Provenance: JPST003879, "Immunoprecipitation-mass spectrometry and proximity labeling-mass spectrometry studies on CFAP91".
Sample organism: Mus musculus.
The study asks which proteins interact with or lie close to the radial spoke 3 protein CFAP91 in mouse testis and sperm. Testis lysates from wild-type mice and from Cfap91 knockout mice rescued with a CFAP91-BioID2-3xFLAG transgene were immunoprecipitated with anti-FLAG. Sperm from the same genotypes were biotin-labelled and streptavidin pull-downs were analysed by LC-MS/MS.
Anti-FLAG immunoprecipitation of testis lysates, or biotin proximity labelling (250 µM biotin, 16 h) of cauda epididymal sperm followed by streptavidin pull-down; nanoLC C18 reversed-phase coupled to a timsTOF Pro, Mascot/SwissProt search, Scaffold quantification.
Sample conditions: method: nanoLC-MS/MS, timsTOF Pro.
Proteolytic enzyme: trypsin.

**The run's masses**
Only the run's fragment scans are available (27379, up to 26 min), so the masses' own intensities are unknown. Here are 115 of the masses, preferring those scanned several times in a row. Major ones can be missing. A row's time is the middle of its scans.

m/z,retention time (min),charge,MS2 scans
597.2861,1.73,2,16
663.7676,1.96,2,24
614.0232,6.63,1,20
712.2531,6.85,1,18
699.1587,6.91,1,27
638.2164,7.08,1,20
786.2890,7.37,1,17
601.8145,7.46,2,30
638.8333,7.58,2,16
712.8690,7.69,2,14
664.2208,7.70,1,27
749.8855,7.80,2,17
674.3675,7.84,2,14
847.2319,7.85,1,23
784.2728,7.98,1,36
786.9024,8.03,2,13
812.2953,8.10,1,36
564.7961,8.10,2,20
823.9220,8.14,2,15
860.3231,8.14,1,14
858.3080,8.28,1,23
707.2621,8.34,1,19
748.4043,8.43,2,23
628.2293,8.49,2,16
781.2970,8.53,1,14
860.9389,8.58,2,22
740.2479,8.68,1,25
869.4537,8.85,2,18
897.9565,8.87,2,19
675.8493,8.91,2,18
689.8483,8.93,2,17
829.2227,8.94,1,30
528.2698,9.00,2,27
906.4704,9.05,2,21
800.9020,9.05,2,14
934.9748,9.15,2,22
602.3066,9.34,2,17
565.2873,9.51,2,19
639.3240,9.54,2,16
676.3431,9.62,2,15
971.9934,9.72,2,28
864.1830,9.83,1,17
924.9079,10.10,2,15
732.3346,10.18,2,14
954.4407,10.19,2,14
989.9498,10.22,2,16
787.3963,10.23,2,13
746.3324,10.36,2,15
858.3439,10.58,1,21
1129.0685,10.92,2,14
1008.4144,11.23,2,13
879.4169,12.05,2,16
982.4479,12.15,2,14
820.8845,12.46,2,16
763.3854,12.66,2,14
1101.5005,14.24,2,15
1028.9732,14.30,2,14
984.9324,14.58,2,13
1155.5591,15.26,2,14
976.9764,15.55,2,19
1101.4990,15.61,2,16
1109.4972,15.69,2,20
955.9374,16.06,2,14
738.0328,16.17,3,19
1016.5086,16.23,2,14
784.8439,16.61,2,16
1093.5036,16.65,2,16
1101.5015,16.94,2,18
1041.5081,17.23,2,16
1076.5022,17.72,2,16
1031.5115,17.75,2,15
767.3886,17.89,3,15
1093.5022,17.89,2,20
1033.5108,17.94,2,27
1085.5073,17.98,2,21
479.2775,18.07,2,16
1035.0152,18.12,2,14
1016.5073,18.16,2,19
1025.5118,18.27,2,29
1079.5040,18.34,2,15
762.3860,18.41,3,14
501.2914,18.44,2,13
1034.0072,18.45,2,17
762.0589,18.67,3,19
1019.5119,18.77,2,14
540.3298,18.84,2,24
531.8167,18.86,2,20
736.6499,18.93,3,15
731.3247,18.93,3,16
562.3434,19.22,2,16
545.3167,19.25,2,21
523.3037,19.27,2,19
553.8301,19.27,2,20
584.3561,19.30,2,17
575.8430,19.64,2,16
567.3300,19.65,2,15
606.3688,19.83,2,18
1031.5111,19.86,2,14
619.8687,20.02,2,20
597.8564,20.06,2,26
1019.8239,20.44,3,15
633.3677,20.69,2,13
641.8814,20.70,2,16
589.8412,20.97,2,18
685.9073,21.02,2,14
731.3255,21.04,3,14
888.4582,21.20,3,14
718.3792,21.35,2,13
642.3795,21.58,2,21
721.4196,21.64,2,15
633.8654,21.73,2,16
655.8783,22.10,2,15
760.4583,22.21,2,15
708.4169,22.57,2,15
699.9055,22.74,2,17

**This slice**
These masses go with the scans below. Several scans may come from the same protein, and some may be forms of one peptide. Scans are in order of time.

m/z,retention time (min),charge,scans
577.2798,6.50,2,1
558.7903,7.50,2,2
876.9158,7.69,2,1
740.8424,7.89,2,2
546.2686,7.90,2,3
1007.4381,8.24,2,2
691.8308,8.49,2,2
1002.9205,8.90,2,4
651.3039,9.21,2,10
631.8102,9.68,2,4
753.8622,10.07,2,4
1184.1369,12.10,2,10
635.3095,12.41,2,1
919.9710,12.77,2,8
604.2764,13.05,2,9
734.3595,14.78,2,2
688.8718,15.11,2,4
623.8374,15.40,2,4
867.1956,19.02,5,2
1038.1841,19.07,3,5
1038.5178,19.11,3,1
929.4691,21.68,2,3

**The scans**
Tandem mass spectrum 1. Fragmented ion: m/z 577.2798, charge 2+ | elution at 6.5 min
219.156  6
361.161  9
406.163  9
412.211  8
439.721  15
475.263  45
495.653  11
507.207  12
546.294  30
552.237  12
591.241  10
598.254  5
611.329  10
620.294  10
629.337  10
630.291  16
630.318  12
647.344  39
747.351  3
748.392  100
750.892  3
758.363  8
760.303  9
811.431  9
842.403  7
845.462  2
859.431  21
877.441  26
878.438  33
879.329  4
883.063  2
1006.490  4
Ions assigned: -
Peptide: no reliable match

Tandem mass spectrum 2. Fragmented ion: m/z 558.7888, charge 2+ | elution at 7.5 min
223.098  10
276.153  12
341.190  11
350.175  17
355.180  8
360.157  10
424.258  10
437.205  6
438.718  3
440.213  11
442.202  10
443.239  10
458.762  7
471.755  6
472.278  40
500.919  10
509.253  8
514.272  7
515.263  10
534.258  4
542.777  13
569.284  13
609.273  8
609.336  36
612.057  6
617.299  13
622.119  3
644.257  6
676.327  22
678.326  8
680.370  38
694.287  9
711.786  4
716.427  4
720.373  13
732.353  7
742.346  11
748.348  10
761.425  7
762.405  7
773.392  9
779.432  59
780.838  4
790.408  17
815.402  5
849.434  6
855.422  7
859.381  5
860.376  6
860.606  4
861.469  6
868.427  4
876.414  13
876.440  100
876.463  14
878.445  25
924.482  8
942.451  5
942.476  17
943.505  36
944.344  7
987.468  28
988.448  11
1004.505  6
Ions assigned: 276.153 -> y2 | 472.278 -> y4 | 609.336 -> y5 | 680.370 -> y6 | 779.432 -> y7 | 471.755 -> y8 2+ | 515.263 -> y9 2+ | 437.205 -> b4 | 742.346 -> b7 | 761.425 -> y7-H2O | 762.405 -> y7-NH3 | 924.482 -> y8-H2O
Peptide: SSYVAHPVEK
Match confidence: high, 99%

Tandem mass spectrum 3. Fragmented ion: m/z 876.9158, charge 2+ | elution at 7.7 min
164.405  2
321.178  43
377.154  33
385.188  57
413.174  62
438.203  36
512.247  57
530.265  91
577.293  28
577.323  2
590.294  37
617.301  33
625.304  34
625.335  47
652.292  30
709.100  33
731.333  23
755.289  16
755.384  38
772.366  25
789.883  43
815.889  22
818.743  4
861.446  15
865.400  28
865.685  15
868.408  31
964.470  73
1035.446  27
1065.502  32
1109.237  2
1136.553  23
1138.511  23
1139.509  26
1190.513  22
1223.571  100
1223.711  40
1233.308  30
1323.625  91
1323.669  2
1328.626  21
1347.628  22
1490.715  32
Ions assigned: 321.178 -> y3 | 865.400 -> y8 | 964.470 -> y9 | 1065.502 -> y10 | 1136.553 -> y11 | 1223.571 -> y12 | 530.265 -> b6 | 617.301 -> b7 | 1490.715 -> y15-NH3 | 413.174 -> b5-H2O | 512.247 -> b6-H2O | 1328.626 -> b14-NH3 | 868.408 -> precursor-NH3 2+
Peptide: GTSGQVSATVNQSQSSSK
Match confidence: fairly high, 90%

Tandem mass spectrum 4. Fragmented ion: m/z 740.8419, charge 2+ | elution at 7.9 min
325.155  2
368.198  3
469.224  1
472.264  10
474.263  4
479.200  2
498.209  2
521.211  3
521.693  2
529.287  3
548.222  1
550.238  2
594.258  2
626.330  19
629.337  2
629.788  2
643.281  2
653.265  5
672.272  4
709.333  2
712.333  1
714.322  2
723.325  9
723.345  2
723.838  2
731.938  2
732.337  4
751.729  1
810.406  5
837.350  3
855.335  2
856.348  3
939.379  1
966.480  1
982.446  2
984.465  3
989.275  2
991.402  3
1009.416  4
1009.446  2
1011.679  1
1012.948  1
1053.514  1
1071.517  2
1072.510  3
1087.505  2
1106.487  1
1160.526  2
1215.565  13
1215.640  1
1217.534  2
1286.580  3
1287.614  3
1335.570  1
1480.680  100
Ions assigned: 472.264 -> y4 | 529.287 -> y5 | 626.330 -> y6 | 810.406 -> y8 | 984.465 -> y10 | 1071.517 -> y11 | 1215.565 -> y13 | 1286.580 -> y14 | 712.333 -> y15 2+ | 1009.446 -> b12 | 1106.487 -> b13 | 966.480 -> y10-H2O | 1053.514 -> y11-H2O | 479.200 -> b6-H2O | 653.265 -> b8-H2O | 837.350 -> b10-H2O | 732.337 -> precursor-NH3 2+ | 1480.680 -> precursor
Peptide: GHAGSSSSPSPGPPMK
Match confidence: high, 99%

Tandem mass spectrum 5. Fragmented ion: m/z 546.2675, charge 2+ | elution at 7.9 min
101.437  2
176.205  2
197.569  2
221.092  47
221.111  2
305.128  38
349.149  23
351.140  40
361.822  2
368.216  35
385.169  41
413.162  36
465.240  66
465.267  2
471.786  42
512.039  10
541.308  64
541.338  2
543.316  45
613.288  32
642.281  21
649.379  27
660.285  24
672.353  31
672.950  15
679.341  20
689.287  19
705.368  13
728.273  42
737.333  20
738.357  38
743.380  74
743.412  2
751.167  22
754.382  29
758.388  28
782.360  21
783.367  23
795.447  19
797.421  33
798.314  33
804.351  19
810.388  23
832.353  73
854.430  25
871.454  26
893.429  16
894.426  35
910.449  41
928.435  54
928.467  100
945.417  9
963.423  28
Ions assigned: 541.308 -> y5 | 672.353 -> y6 | 743.380 -> y7 | 871.454 -> y8 | 928.467 -> y9 | 221.092 -> b2 | 349.149 -> b3 | 832.353 -> b8 | 945.417 -> b9 | 854.430 -> y8-NH3 | 910.449 -> y9-H2O | 728.273 -> b7-NH3 | 804.351 -> a8 | 413.162 -> int(MHGS)
Peptide: YGQAMHGSLK
Match confidence: high, 99%

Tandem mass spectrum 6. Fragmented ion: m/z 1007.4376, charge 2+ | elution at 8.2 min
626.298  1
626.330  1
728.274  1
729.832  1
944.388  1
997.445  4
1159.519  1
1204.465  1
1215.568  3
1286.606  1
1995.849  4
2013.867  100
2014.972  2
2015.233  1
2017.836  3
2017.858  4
Relative to scan 4, this peptide measures about 533.19 Da heavier. Shared peaks include that scan's y6, y13 and y14.
Ions assigned: 626.330 -> y6 | 1215.568 -> y13 | 1286.606 -> y14 | 728.274 -> b7 | 1204.465 -> b13 | 2013.867 -> precursor
Peptide: SC[+57.0215]SQAGHAGSSSSPSPGPPMK
Match confidence: low, 60%

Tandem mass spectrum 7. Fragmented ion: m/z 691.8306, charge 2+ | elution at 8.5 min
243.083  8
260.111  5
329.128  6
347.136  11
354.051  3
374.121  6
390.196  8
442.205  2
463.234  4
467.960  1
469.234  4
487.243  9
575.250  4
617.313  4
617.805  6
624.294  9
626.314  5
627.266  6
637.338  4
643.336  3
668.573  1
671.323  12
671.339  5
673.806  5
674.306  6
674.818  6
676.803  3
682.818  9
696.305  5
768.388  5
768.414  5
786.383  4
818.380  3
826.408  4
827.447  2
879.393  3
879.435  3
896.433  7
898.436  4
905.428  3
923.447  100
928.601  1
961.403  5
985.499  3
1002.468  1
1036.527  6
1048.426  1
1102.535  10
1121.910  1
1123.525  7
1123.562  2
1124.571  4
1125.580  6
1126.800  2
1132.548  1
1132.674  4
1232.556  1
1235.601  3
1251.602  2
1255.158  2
Ions assigned: 390.196 -> y3 | 487.243 -> y4 | 624.294 -> y5 | 826.408 -> y7 | 923.447 -> y8 | 1036.527 -> y9 | 1123.562 -> y10 | 1251.602 -> y11 | 626.314 -> y11 2+ | 260.111 -> b2 | 347.136 -> b3 | 896.433 -> b8 | 905.428 -> y8-H2O | 617.313 -> y11-H2O 2+ | 617.805 -> y11-NH3 2+ | 243.083 -> b2-NH3 | 329.128 -> b3-H2O | 442.205 -> b4-H2O | 879.393 -> b8-NH3 | 682.818 -> precursor-H2O 2+ | 671.323 -> int(PTTHPH)
Peptide: MQSLPTTHPHPH
Match confidence: high, 99%

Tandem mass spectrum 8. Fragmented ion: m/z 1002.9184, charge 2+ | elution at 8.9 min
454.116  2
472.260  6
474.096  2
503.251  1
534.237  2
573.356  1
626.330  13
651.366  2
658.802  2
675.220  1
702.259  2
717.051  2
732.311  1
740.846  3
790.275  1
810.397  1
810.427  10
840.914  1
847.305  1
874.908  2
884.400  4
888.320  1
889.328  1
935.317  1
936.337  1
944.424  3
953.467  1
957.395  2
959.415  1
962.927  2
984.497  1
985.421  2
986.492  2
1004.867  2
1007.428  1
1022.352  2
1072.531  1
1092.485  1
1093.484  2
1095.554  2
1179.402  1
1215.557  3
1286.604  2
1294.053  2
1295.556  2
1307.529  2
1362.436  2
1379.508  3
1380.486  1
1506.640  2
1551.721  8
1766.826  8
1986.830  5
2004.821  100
Relative to scan 4, the neutral mass is about 524.15 Da heavier. Recurring here: that scan's y4, y6, y13 and y14.
Ions assigned: 472.260 -> y4 | 626.330 -> y6 | 810.427 -> y8 | 984.497 -> y10 | 1215.557 -> y13 | 1286.604 -> y14 | 740.846 -> y16 2+ | 1551.721 -> y17 | 1766.826 -> y19 | 959.415 -> y20 2+ | 454.116 -> b4 | 790.275 -> b8 | 847.305 -> b9 | 1379.508 -> b15 | 874.908 -> y19-H2O 2+
Peptide: SC[+47.9847]SQAGHAGSSSSPSPGPPMK
Match confidence: fairly high, 90%

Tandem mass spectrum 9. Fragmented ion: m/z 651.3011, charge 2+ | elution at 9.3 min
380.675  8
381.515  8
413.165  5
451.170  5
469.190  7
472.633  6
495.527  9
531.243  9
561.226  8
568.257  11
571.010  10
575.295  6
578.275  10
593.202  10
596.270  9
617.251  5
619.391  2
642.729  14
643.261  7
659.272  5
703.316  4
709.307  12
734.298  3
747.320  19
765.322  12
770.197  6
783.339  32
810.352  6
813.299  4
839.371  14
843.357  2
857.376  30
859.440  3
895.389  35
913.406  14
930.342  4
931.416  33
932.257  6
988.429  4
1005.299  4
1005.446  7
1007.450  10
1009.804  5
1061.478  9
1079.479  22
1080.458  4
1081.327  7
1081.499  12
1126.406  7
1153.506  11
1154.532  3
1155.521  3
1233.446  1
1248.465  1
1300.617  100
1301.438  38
Ions assigned: 747.320 -> y6 | 931.416 -> y8 | 988.429 -> y9 | 913.406 -> y8-H2O
Peptide: KQGGSPDE[+57.0215]PDSK
Match confidence: very low, 10%
Alternatives: KQGGSPD[+57.0215]EPDSK (very low, 10%); KQGGSPDEPD[+57.0215]SK (very low, 10%)
These differ only in where the modification sits.

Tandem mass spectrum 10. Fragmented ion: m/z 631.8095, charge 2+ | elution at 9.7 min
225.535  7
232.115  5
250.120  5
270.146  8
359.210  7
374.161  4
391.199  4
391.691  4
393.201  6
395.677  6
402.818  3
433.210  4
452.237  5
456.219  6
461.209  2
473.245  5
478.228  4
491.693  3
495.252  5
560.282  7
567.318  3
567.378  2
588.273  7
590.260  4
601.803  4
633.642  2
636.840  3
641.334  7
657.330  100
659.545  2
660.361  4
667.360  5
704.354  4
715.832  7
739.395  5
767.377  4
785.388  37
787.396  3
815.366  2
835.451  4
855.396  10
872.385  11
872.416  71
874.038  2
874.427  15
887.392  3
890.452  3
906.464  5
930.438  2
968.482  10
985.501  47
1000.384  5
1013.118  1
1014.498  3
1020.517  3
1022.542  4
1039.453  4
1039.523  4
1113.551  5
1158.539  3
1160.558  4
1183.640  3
Ions assigned: 359.210 -> y3 | 473.245 -> y4 | 560.282 -> y5 | 657.330 -> y6 | 785.388 -> y7 | 393.201 -> y7 2+ | 872.416 -> y8 | 985.501 -> y9 | 391.199 -> b3 | 478.228 -> b4 | 456.219 -> y4-NH3 | 767.377 -> y7-H2O | 855.396 -> y8-NH3 | 968.482 -> y9-NH3 | 461.209 -> b4-NH3 | 588.273 -> b5-H2O | 887.392 -> b8-NH3 | 250.120 -> a2
Peptide: NYLSQPSNPSR
Match confidence: high, 99%

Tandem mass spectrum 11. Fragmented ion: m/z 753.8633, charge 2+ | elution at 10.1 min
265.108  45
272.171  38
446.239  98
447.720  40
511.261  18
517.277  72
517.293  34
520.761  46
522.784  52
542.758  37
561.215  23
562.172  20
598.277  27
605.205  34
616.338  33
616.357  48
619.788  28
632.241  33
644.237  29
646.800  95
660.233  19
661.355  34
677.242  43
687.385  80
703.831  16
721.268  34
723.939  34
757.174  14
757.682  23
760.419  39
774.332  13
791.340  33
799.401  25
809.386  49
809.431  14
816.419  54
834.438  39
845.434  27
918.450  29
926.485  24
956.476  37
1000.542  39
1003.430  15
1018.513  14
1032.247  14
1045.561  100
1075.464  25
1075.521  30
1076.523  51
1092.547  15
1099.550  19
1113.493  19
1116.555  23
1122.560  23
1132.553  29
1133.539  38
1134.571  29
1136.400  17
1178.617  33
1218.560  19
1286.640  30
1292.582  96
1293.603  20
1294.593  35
Ions assigned: 272.171 -> y2 | 446.239 -> y4 | 517.277 -> y5 | 616.338 -> y6 | 687.385 -> y7 | 816.419 -> y8 | 1018.513 -> y10 | 1075.521 -> y11 | 1132.553 -> y12 | 1292.582 -> y13 | 646.800 -> y13 2+ | 799.401 -> y8-NH3
Peptide: TLC[+57.0215]GGTTEAVASSPR
Match confidence: high, 99%

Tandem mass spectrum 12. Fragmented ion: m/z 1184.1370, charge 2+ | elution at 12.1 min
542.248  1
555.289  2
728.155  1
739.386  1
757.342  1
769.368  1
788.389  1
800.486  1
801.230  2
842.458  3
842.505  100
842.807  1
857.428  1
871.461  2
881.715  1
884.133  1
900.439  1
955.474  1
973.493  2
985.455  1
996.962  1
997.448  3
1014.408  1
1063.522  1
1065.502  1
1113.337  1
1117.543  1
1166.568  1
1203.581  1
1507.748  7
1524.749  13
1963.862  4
Ions assigned: -
Peptide: no reliable match

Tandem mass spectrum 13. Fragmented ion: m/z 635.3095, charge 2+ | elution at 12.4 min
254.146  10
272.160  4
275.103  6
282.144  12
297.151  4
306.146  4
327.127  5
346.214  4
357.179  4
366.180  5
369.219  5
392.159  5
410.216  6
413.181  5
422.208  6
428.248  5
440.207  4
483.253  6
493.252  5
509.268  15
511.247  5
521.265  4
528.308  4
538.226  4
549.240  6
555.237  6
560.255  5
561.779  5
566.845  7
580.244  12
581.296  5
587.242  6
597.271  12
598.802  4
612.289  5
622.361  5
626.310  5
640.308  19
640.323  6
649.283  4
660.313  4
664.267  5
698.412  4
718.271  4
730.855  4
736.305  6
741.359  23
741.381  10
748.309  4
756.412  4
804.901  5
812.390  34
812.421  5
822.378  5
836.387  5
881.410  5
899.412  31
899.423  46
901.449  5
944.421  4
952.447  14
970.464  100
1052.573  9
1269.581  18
Ions assigned: 509.268 -> y5 | 640.308 -> y6 | 741.359 -> y7 | 812.390 -> y8 | 899.423 -> y9 | 970.464 -> y10 | 881.410 -> y9-H2O | 952.447 -> y10-H2O | 561.779 -> y12-H2O 2+ | 282.144 -> b3-H2O | 440.207 -> b5-H2O | 511.247 -> b6-H2O | 612.289 -> b7-H2O | 272.160 -> a3 | 626.310 -> precursor-H2O 2+
Peptide: EGIASATMYAGAK
Match confidence: high, 99%

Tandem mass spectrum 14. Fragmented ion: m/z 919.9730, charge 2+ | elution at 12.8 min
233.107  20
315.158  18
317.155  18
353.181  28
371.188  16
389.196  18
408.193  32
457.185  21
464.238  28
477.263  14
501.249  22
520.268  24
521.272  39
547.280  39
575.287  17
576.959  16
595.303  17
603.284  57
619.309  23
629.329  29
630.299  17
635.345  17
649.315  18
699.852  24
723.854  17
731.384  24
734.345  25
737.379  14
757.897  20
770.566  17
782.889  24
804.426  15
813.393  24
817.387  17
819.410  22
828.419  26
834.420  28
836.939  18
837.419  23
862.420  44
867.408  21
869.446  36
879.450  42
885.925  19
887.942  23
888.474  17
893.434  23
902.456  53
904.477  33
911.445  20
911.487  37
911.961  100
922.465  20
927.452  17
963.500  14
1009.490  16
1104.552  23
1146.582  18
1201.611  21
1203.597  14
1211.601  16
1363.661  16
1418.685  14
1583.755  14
Ions assigned: -
Peptide: unknown

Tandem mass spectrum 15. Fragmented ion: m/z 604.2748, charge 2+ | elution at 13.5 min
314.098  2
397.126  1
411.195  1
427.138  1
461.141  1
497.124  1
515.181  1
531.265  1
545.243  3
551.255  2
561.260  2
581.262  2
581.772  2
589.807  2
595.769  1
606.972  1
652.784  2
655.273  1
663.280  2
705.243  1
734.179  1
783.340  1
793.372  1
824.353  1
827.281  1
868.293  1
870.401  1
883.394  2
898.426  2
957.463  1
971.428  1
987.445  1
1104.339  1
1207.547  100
Ions assigned: -
Peptide: unidentified

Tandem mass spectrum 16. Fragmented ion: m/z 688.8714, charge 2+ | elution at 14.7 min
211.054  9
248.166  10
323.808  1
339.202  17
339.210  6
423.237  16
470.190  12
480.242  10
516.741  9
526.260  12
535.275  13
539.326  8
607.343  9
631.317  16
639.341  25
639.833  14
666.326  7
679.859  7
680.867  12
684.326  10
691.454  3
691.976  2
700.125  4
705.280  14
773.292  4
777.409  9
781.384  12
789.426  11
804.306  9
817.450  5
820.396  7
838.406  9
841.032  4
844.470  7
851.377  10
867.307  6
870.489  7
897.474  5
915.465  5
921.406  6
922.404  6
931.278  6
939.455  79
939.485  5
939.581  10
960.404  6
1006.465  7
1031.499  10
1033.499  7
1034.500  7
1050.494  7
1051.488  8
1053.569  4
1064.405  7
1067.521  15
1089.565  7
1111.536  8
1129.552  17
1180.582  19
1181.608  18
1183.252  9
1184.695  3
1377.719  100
Ions assigned: 480.242 -> y4 | 684.326 -> y6 | 781.384 -> y7 | 838.406 -> y8 | 939.455 -> y9 | 1067.521 -> y10 | 1180.582 -> y11 | 639.341 -> y12 2+ | 539.326 -> b5 | 897.474 -> b9 | 1129.552 -> b11 | 666.326 -> y6-H2O | 820.396 -> y8-H2O | 1050.494 -> y10-NH3 | 1111.536 -> b11-H2O | 679.859 -> precursor-H2O 2+ | 339.202 -> int(PLQ) | 1051.488 -> y10-NH3 iso1
Peptide: VPLQTGPGFTMTK
Match confidence: high, 99%

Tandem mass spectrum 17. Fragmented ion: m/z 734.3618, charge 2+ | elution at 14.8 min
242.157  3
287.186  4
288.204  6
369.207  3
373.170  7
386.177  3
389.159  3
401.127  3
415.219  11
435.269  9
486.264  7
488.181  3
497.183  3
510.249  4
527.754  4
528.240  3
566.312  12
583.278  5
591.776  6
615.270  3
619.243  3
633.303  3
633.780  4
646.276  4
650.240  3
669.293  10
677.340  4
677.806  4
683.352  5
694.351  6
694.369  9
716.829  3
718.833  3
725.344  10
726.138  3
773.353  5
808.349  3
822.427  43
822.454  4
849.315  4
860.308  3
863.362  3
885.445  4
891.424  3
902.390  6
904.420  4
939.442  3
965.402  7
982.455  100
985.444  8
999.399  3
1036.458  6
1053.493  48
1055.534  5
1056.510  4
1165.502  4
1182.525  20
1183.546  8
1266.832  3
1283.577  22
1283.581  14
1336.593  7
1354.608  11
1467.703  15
Ions assigned: 288.204 -> y2 | 435.269 -> y3 | 566.312 -> y4 | 694.369 -> y5 | 822.427 -> y6 | 982.455 -> y7 | 1053.493 -> y8 | 1182.525 -> y9 | 591.776 -> y9 2+ | 1283.581 -> y10 | 1354.608 -> y11 | 677.806 -> y11 2+ | 415.219 -> b4 | 486.264 -> b5 | 646.276 -> b6 | 902.390 -> b8 | 677.340 -> y5-NH3 | 1036.458 -> y8-NH3 | 1165.502 -> y9-NH3 | 633.303 -> y10-H2O 2+ | 633.780 -> y10-NH3 2+ | 1336.593 -> y11-H2O | 669.293 -> y11-NH3 2+ | 725.344 -> precursor-H2O 2+ | 1467.703 -> precursor | 373.170 -> int(ATEA)
Peptide: IATEAC[+57.0215]QQMFLR
Match confidence: high, 99%

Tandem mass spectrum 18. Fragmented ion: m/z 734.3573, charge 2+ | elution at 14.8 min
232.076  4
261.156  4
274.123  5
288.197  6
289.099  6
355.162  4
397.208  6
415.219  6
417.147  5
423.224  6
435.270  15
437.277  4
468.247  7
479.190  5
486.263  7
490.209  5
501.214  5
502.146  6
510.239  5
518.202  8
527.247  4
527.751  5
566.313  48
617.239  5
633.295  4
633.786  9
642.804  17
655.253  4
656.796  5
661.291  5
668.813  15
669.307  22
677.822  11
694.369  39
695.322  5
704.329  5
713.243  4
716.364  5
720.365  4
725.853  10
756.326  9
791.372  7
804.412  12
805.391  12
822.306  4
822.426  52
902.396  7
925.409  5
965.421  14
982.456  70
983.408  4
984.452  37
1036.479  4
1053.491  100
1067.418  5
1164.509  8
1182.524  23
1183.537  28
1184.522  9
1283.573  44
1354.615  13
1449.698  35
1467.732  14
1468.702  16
Same precursor as scan 17 and at about the same time. Recurring here: that scan's y5, y6, y7, y8, y9, y10, y11 and y11 2+.
Ions assigned: 288.197 -> y2 | 435.270 -> y3 | 566.313 -> y4 | 694.369 -> y5 | 822.426 -> y6 | 982.456 -> y7 | 1053.491 -> y8 | 527.247 -> y8 2+ | 1182.524 -> y9 | 1283.573 -> y10 | 1354.615 -> y11 | 677.822 -> y11 2+ | 415.219 -> b4 | 486.263 -> b5 | 902.396 -> b8 | 805.391 -> y6-NH3 | 965.421 -> y7-NH3 | 1036.479 -> y8-NH3 | 1164.509 -> y9-H2O | 633.295 -> y10-H2O 2+ | 633.786 -> y10-NH3 2+ | 668.813 -> y11-H2O 2+ | 669.307 -> y11-NH3 2+ | 397.208 -> b4-H2O | 468.247 -> b5-H2O | 756.326 -> b7-H2O | 725.853 -> precursor-NH3 2+ | 232.076 -> int(AC[+57.0215]) | 261.156 -> int(FL) | 527.751 -> y8 2+ iso1 | 1183.537 -> y9 iso1
Peptide: IATEAC[+57.0215]QQMFLR
Match confidence: high, 99%

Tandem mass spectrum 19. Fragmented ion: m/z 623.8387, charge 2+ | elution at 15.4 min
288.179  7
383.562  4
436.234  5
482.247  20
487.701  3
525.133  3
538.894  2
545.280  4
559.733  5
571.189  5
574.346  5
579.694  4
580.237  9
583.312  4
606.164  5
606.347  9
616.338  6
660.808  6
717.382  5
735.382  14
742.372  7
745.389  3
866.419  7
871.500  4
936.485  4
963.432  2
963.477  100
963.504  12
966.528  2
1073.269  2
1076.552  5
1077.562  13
Ions assigned: 436.234 -> y4 | 606.347 -> y6 | 735.382 -> y7 | 866.419 -> y8 | 963.477 -> y9 | 482.247 -> y9 2+ | 1076.552 -> y10 | 717.382 -> y7-H2O
Peptide: VAIPMEGLSTTK
Match confidence: high, 99%

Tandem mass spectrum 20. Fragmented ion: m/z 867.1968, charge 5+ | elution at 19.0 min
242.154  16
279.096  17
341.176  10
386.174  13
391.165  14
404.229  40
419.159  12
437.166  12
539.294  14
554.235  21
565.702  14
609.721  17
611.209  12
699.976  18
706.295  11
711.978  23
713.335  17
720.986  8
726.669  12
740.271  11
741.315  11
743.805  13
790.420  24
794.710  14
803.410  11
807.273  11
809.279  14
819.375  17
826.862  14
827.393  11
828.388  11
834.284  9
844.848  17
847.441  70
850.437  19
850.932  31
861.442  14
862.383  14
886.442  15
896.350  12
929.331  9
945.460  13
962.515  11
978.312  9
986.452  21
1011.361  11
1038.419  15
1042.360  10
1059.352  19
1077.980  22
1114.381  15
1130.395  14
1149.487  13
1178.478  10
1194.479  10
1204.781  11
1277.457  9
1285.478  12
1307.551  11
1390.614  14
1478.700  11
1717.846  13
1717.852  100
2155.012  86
Ions assigned: -
Peptide: unknown

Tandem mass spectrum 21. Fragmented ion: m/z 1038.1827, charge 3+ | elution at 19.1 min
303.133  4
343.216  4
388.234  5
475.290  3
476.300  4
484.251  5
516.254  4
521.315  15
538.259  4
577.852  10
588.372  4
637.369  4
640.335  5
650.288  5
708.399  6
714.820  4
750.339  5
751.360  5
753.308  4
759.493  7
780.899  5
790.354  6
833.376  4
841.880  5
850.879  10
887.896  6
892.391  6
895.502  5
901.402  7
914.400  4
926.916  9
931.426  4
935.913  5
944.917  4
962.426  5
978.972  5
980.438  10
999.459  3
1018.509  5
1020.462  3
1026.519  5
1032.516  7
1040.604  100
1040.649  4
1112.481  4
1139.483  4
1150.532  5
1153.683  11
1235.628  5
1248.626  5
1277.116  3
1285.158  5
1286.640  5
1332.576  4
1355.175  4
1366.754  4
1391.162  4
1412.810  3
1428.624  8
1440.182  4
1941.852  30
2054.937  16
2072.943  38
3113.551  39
Ions assigned: 475.290 -> y5 | 588.372 -> y6 | 1040.604 -> y10 | 1153.683 -> y11 | 1412.810 -> y14 | 1285.158 -> y24 2+ | 1428.624 -> b12 | 714.820 -> b12 2+ | 750.339 -> b13 2+ | 850.879 -> b15 2+ | 901.402 -> b16 2+ | 944.917 -> b17 2+ | 980.438 -> b18 2+ | 2072.943 -> b19 | 1355.175 -> b25 2+ | 1440.182 -> b27 2+ | 841.880 -> b15-H2O 2+ | 892.391 -> b16-H2O 2+ | 935.913 -> b17-H2O 2+ | 1941.852 -> b18-H2O | 2054.937 -> b19-H2O | 1032.516 -> precursor-NH3 3+
Peptide: EVESVTPEHC[+57.0215]IFASNTSALPINQIAAVSK
Match confidence: fairly high, 90%

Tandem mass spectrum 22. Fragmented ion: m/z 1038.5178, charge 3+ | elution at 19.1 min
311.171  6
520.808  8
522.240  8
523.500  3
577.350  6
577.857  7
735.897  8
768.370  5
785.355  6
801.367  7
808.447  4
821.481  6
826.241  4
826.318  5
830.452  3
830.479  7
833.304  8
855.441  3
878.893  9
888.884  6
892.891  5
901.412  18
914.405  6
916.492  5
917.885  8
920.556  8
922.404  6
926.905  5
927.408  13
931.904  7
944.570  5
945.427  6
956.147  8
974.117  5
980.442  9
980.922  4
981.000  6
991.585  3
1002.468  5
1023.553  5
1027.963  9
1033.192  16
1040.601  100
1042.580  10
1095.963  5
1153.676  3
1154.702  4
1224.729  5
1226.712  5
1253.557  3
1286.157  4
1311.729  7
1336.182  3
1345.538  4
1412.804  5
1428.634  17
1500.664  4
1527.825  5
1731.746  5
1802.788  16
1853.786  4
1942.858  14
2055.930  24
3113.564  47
Against scan 21, the neutral mass is about 1.01 Da heavier. Recurring here: scan 21's b12, y10, y11 and y14. Moved by the same mass, divided by the ion's charge: scan 21's b17 2+ to 945.427, b18 2+ to 980.922.
Ions assigned: 830.479 -> y8 | 1040.601 -> y10 | 520.808 -> y10 2+ | 1153.676 -> y11 | 577.350 -> y11 2+ | 1224.729 -> y12 | 1412.804 -> y14 | 1527.825 -> y15 | 1428.634 -> b12 | 1802.788 -> b16 | 945.427 -> b17 2+ | 980.922 -> b18 2+ | 892.891 -> b16-H2O 2+ | 1942.858 -> b18-H2O | 2055.930 -> b19-H2O
Peptide: EVESVTPEHC[+57.0215]IFASN[+0.9840]TSALPINQIAAVSK
Match confidence: medium, 75%

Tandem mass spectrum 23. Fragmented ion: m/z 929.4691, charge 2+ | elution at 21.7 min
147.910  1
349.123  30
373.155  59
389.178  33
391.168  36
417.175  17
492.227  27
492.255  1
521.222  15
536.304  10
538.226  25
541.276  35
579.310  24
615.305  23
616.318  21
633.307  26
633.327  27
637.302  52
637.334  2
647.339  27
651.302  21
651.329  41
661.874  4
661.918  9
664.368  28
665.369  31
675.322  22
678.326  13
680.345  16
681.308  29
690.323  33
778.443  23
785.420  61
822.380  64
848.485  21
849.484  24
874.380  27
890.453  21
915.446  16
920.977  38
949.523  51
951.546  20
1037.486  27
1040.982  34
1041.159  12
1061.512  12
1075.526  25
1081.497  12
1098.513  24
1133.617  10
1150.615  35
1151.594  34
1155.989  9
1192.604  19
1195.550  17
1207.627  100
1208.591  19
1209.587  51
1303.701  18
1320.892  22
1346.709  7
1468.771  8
Ions assigned: 536.304 -> y4 | 664.368 -> y5 | 848.485 -> y7 | 949.523 -> y8 | 1150.615 -> y10 | 1207.627 -> y11 | 391.168 -> b4 | 538.226 -> b5 | 651.329 -> b6 | 822.380 -> b8 | 1081.497 -> b11 | 647.339 -> y5-NH3 | 1303.701 -> y12-NH3 | 373.155 -> b4-H2O | 633.307 -> b6-H2O | 690.323 -> b7-H2O | 920.977 -> precursor-NH3 2+
Peptide: MSATFIGNSTAIQELFK
Match confidence: low, 60%
Alternatives: MASTFIGNSTAIQELFK (very low, 25%); M[+15.9949]AATFIGNSTAIQELFK (very low, 10%)
Another sequence also explains some of the peaks.

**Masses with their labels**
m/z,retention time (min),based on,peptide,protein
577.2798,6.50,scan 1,unlabelled,-
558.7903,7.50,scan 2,SSYVAHPVEK,Predicted gene 15229 (A0ABJ3HNY8)
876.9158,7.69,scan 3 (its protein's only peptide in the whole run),GTSGQVSATVNQSQSSSK,Fsip2 (rests on one peptide)
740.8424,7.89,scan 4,GHAGSSSSPSPGPPMK,Tnp2
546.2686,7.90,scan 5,YGQAMHGSLK,Iqcn
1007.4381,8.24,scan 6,SC[+57.0215]SQAGHAGSSSSPSPGPPMK (uncertain),"Tnp2, if the peptide is right"
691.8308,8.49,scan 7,MQSLPTTHPHPH,Tnp2
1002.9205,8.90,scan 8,SC[+47.9847]SQAGHAGSSSSPSPGPPMK,Tnp2
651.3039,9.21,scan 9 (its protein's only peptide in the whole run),KQGGSPDE[+57.0215]PDSK (only a guess),"Akap8l, if the peptide is right (rests on one peptide)"
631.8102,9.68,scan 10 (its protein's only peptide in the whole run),NYLSQPSNPSR,Lipg (rests on one peptide)
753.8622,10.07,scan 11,TLC[+57.0215]GGTTEAVASSPR,Iqcn
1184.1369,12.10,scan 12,unlabelled,-
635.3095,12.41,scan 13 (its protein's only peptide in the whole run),EGIASATMYAGAK,Nt5c1b (rests on one peptide)
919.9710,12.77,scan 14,unlabelled,-
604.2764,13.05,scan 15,unlabelled,-
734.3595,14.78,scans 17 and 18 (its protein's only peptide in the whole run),IATEAC[+57.0215]QQMFLR,H2bl1 (rests on one peptide)
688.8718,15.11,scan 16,VPLQTGPGFTMTK,Iqcn
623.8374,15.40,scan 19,VAIPMEGLSTTK,Predicted gene 15229 (A0ABJ3HNY8)
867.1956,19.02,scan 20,unlabelled,-
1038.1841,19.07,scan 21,EVESVTPEHC[+57.0215]IFASNTSALPINQIAAVSK,Hadha
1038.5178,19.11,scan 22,EVESVTPEHC[+57.0215]IFASN[+0.9840]TSALPINQIAAVSK (uncertain),"Hadha, if the peptide is right"
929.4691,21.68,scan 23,MSATFIGNSTAIQELFK (uncertain),"Tubb4b (or a close relative), if the peptide is right"

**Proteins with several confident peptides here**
- Scans 2 and 19: 2 peptides of Predicted gene 15229 (Gm15229, A0ABJ3HNY8). These scans cover residues 65-76 and 212-221 of its 465 residues.
- Scans 4, 7 and 8: 3 peptides of Nuclear transition protein 2 (Tnp2, P11378). These scans cover residues 5-16 and 40-60 of its 117 residues. Scan 6 may belong here too.
- Scans 5, 11 and 16: 3 peptides of IQ domain-containing protein N (Iqcn, A0A1D5RMD1). These scans cover residues 256-265, 393-405 and 464-478 of its 1437 residues.